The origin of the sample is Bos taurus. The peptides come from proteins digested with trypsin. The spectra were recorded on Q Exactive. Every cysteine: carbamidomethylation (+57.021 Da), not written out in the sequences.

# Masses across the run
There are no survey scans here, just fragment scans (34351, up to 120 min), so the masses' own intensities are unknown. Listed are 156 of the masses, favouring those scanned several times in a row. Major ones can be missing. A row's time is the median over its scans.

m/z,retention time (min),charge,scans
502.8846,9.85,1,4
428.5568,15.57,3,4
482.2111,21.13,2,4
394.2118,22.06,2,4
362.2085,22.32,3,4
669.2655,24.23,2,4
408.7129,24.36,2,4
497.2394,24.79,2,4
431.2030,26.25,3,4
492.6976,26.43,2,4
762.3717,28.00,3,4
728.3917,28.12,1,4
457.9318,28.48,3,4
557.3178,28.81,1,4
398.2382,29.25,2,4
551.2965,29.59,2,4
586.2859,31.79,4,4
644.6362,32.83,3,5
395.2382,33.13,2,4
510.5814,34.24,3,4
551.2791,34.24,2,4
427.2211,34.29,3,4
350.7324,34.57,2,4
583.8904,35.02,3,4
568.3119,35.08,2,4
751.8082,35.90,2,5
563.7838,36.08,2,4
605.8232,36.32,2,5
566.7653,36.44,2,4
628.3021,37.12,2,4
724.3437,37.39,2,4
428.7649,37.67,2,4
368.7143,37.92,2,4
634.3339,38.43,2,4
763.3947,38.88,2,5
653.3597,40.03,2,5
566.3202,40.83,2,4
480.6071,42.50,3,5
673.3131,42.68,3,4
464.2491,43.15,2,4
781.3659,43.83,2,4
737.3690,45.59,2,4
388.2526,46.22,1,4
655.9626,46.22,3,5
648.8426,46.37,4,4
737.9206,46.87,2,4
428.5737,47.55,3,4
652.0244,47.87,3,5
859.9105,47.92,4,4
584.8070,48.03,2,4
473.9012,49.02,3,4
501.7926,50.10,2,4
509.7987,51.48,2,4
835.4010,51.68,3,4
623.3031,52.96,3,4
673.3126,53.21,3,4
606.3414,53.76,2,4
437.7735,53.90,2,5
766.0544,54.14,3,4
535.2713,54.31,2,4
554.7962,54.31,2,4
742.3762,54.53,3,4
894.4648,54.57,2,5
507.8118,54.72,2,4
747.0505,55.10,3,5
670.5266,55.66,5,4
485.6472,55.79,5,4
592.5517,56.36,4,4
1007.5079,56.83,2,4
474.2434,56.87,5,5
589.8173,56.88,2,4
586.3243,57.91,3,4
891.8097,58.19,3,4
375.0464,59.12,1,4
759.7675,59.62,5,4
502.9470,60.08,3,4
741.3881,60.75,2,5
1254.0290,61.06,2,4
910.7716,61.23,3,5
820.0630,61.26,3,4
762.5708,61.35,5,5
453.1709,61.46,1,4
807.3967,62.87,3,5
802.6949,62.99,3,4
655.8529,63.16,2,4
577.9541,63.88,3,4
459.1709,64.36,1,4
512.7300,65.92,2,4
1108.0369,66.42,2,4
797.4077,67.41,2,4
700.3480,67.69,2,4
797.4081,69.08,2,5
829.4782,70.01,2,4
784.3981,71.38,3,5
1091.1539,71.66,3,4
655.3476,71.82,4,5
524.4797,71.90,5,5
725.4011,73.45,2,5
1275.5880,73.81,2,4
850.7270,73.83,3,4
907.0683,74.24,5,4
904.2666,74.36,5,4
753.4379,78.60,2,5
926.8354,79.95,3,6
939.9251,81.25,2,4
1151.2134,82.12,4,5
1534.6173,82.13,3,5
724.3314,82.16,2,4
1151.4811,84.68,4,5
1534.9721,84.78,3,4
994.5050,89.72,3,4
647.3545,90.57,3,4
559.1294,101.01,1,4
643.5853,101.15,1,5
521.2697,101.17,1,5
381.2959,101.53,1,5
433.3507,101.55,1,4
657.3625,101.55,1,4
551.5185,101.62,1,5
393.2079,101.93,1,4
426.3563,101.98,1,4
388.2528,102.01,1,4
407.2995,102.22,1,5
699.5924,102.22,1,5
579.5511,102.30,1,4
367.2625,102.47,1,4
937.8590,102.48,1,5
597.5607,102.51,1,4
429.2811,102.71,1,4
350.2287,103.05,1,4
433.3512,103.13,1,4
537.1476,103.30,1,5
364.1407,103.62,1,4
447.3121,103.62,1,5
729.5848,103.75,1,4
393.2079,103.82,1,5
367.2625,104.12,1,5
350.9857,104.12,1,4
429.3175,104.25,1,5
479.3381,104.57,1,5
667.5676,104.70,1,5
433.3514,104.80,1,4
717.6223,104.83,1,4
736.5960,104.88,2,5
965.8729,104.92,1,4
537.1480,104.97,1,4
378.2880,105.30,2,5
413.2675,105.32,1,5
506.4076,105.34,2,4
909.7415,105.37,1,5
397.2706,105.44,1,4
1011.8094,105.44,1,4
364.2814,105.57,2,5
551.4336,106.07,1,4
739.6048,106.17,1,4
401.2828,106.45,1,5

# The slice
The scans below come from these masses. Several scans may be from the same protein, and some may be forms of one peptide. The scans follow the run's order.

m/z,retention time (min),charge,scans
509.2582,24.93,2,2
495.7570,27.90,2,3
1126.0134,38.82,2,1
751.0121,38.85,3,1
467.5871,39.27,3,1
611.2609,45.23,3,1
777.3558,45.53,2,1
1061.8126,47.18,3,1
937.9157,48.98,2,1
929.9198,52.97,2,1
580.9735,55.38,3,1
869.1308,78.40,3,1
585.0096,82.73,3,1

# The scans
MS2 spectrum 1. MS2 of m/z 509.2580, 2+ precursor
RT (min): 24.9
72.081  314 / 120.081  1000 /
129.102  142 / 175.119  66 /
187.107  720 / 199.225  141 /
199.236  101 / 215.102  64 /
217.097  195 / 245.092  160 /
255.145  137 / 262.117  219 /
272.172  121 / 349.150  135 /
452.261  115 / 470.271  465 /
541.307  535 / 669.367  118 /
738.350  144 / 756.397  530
Putative peptide: FNSQAPTPR
Assignment confidence: firm
Annotated peaks: 175.119 (y1 +R), 272.172 (y2 +P), 470.271 (y4 +PT), 541.307 (y5 +A), 669.367 (y6 +Q), 756.397 (y7 +S), 262.117 (b2 +FN), 349.150 (b3 +S), 255.145 (y2-NH3), 452.261 (y4-H2O), 245.092 (b2-NH3), 120.081 (imm(F))

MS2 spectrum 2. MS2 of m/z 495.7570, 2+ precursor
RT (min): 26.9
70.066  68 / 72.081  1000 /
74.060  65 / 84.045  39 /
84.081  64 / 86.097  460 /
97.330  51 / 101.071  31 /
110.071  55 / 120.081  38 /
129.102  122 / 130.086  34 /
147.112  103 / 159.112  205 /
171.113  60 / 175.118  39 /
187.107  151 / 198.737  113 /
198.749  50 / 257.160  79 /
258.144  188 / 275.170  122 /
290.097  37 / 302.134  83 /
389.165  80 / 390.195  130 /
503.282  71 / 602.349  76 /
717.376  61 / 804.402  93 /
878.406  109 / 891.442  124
Putative peptide: VSSDVIDQK
Assignment confidence: firm
Annotated peaks: 147.112 (y1 +K), 275.170 (y2 +Q), 390.195 (y3 +D), 503.282 (y4 +I), 602.349 (y5 +V), 717.376 (y6 +D), 804.402 (y7 +S), 891.442 (y8 +S), 187.107 (b2 +VS), 389.165 (b4 +SD), 129.102 (y1-H2O), 130.086 (y1-NH3), 257.160 (y2-H2O), 258.144 (y2-NH3), 159.112 (a2), 290.097 (internal SSD), 302.134 (internal SDV), 72.081 (imm(V)), 84.045 (imm(Q-NH3)), 84.081 (imm(K-NH3)), 86.097 (imm(L/I)), 101.071 (imm(Q))

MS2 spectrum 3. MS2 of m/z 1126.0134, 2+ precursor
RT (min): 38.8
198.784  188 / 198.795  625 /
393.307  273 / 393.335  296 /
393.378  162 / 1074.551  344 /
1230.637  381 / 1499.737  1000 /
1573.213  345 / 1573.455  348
Putative peptide: TTCSSGSAPGDGVGAGPLGSSSSVR
Assignment confidence: tentative
Annotated peaks: 1074.551 (y12), 1230.637 (y14 +GV), 1499.737 (y17 +PGD)

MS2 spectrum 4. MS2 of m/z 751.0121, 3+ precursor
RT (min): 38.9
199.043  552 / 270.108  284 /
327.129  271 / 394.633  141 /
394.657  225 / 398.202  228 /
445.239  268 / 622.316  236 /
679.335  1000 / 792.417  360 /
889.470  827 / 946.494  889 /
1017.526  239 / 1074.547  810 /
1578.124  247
Putative peptide: TTCSSGSAPGDGVGAGPLGSSSSVR
Assignment confidence: good
Annotated peaks: 622.316 (y6), 679.335 (y7 +G), 792.417 (y8 +L), 889.470 (y9 +P), 445.239 (y9^2), 946.494 (y10 +G), 1017.526 (y11 +A), 1074.547 (y12 +G), 270.108 (internal PGD), 327.129 (internal PGDG)

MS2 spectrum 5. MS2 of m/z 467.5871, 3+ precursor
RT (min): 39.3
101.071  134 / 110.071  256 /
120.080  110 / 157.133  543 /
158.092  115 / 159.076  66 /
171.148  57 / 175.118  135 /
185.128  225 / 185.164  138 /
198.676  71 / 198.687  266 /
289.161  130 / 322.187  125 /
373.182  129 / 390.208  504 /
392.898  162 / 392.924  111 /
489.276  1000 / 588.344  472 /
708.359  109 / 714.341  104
Putative peptide: AIADTGANVVVTGGR
Assignment confidence: firm
Annotated peaks: 175.118 (y1 +R), 289.161 (y3 +GG), 390.208 (y4 +T), 489.276 (y5 +V), 588.344 (y6 +V), 185.128 (b2 +AI), 714.341 (b8), 158.092 (y1-NH3), 373.182 (y4-NH3), 157.133 (a2), 159.076 (internal TG)

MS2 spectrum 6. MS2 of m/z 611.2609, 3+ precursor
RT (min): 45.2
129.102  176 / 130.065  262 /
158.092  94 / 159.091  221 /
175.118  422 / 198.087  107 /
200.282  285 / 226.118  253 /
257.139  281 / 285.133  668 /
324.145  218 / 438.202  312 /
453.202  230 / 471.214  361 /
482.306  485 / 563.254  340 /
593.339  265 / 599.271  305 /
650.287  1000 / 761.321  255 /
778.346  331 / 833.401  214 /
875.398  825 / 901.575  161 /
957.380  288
Putative peptide: HFWQQDDPQSSWDR
Assignment confidence: firm
Annotated peaks: 175.118 (y1 +R), 563.254 (y4 +SWD), 650.287 (y5 +S), 778.346 (y6 +Q), 875.398 (y7 +P), 438.202 (y7^2), 285.133 (b2 +HF), 471.214 (b3 +W), 599.271 (b4 +Q), 957.380 (b7 +QDD), 158.092 (y1-NH3), 761.321 (y6-NH3), 453.202 (b3-H2O), 257.139 (a2), 226.118 (internal PQ), 159.091 (imm(W))

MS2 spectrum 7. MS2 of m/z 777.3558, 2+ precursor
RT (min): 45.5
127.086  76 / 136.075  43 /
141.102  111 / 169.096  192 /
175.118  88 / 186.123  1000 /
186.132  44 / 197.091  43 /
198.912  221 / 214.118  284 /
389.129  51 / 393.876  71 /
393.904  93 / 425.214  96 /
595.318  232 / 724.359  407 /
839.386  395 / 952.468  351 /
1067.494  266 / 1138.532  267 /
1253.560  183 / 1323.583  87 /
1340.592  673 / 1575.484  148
Putative peptide: NVSDADIDEGLYSR
Assignment confidence: firm
Annotated peaks: 175.118 (y1 +R), 425.214 (y3 +YS), 595.318 (y5 +GL), 724.359 (y6 +E), 839.386 (y7 +D), 952.468 (y8 +I), 1067.494 (y9 +D), 1138.532 (y10 +A), 1253.560 (y11 +D), 1340.592 (y12 +S), 214.118 (b2 +NV), 197.091 (b2-NH3), 186.123 (a2), 389.129 (internal SDAD), 136.075 (imm(Y))

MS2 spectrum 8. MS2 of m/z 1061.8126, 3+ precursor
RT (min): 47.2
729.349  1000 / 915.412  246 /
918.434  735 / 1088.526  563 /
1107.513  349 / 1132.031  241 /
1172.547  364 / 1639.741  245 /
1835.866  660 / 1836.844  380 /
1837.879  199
Putative peptide: SEGSSCALESPGSVPVGICHGSLGEPQGN[Deamidated]QGK
Assignment confidence: speculative
Next best: SEGSSCALESPGSVPVGICHGSLGEPQGNQ[Deamidated]GK (speculative); SEGSSCALESPGSVPVGICHGSLGEPQ[Deamidated]GNQGK (speculative)
The doubt is over which residue is modified.
Annotated peaks for the first candidate: 729.349 (y7), 915.412 (y9 +GE), 1172.547 (y12 +GSL), 1639.741 (y16), 1835.866 (y18 +PV), 918.434 (y18^2), 1088.526 (y22^2), 1132.031 (y23^2 +S)

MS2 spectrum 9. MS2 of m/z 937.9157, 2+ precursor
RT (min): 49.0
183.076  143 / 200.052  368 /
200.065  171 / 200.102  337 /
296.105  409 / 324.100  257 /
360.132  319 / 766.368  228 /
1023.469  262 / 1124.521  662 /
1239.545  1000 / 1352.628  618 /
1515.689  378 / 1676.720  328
Putative peptide: AQCYLDTEQYEEAVR
Assignment confidence: firm
Annotated peaks: 766.368 (y6), 1023.469 (y8 +EQ), 1124.521 (y9 +T), 1239.545 (y10 +D), 1352.628 (y11 +L), 1515.689 (y12 +Y), 200.102 (b2 +AQ), 360.132 (b3 +C), 183.076 (b2-NH3), 296.105 (internal CY-CO), 324.100 (internal CY)

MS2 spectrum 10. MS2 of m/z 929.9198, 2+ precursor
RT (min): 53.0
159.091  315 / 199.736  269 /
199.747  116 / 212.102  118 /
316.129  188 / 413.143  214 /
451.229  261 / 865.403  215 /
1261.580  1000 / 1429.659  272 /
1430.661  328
Putative peptide: WENPAPNNAGLEDFER
Assignment confidence: good
Annotated peaks: 451.229 (y3 +FER), 865.403 (y7), 1261.580 (y11), 1429.659 (y13 +PA), 316.129 (b2 +WE), 413.143 (b3-NH3), 212.102 (internal NP), 159.091 (imm(W)), 1430.661 (y13+i)

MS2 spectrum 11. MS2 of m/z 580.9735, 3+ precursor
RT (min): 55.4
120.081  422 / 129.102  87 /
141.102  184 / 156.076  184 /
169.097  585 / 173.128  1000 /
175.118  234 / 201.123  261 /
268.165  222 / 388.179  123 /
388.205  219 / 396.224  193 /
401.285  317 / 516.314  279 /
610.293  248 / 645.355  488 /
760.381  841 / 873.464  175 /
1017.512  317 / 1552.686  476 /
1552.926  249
Putative peptide: SLPAVQQGSLDEDLIR
Assignment confidence: firm
Annotated peaks: 175.118 (y1 +R), 401.285 (y3 +LI), 516.314 (y4 +D), 645.355 (y5 +E), 760.381 (y6 +D), 873.464 (y7 +L), 1017.512 (y9 +GS), 201.123 (b2 +SL), 173.128 (a2), 141.102 (internal PA-CO), 169.097 (internal PA), 268.165 (internal PAV), 396.224 (internal PAVQ)

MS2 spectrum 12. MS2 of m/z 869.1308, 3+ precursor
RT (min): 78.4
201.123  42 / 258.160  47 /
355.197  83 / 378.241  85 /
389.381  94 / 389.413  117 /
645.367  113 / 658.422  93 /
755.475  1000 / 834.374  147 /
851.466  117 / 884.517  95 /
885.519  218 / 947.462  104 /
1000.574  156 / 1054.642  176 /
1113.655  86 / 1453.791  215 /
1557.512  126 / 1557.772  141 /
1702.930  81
Putative peptide: SLTAITMWPGKDSYWLPSLVLAR
Assignment confidence: tentative
Annotated peaks: 658.422 (y6), 755.475 (y7 +P), 378.241 (y7^2), 1054.642 (y9 +WL), 851.466 (y15^2), 201.123 (b2 +SL), 355.197 (b4-H2O)

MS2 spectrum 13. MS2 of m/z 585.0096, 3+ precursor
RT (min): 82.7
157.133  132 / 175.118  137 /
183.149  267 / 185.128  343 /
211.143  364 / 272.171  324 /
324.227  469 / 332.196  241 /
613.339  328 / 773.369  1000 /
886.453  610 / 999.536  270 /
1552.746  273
Putative peptide: LAFVPLLLLCNVQPR
Assignment confidence: firm
Annotated peaks: 175.118 (y1 +R), 272.171 (y2 +P), 613.339 (y5 +NVQ), 773.369 (y6 +C), 886.453 (y7 +L), 999.536 (y8 +L), 185.128 (b2 +LA), 332.196 (b3 +F), 157.133 (a2), 183.149 (internal PL-CO), 211.143 (internal PL), 324.227 (internal PLL)

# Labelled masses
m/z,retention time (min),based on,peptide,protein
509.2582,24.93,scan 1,FNSQAPTPR,FETUB
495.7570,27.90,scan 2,VSSDVIDQK,EIF3L
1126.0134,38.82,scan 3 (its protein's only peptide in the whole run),TTCSSGSAPGDGVGAGPLGSSSSVR (uncertain),"CMTM7, if the peptide is right (rests on one peptide)"
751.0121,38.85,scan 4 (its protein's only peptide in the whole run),TTCSSGSAPGDGVGAGPLGSSSSVR,CMTM7 (rests on one peptide)
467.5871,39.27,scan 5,AIADTGANVVVTGGR,CCT8
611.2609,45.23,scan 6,HFWQQDDPQSSWDR,APOA1
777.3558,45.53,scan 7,NVSDADIDEGLYSR,UBA1
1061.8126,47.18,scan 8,SEGSSCALESPGSVPVGICHGSLGEPQGN[Deamidated]QGK (only a guess),"FETUB, if the peptide is right"
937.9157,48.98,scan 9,AQCYLDTEQYEEAVR,DNAJC7
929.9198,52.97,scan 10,WENPAPNNAGLEDFER,PRKACB
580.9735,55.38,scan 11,SLPAVQQGSLDEDLIR,UBA1
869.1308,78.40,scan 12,SLTAITMWPGKDSYWLPSLVLAR (uncertain),"SLC29A1, if the peptide is right"
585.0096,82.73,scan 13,LAFVPLLLLCNVQPR,SLC29A1

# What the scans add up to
- Scans 7 and 11: 2 peptides of Ubiquitin-like modifier-activating enzyme 1 (UBA1, A3KMV5). These scans cover residues 44-57 and 369-384 of its 1058 residues.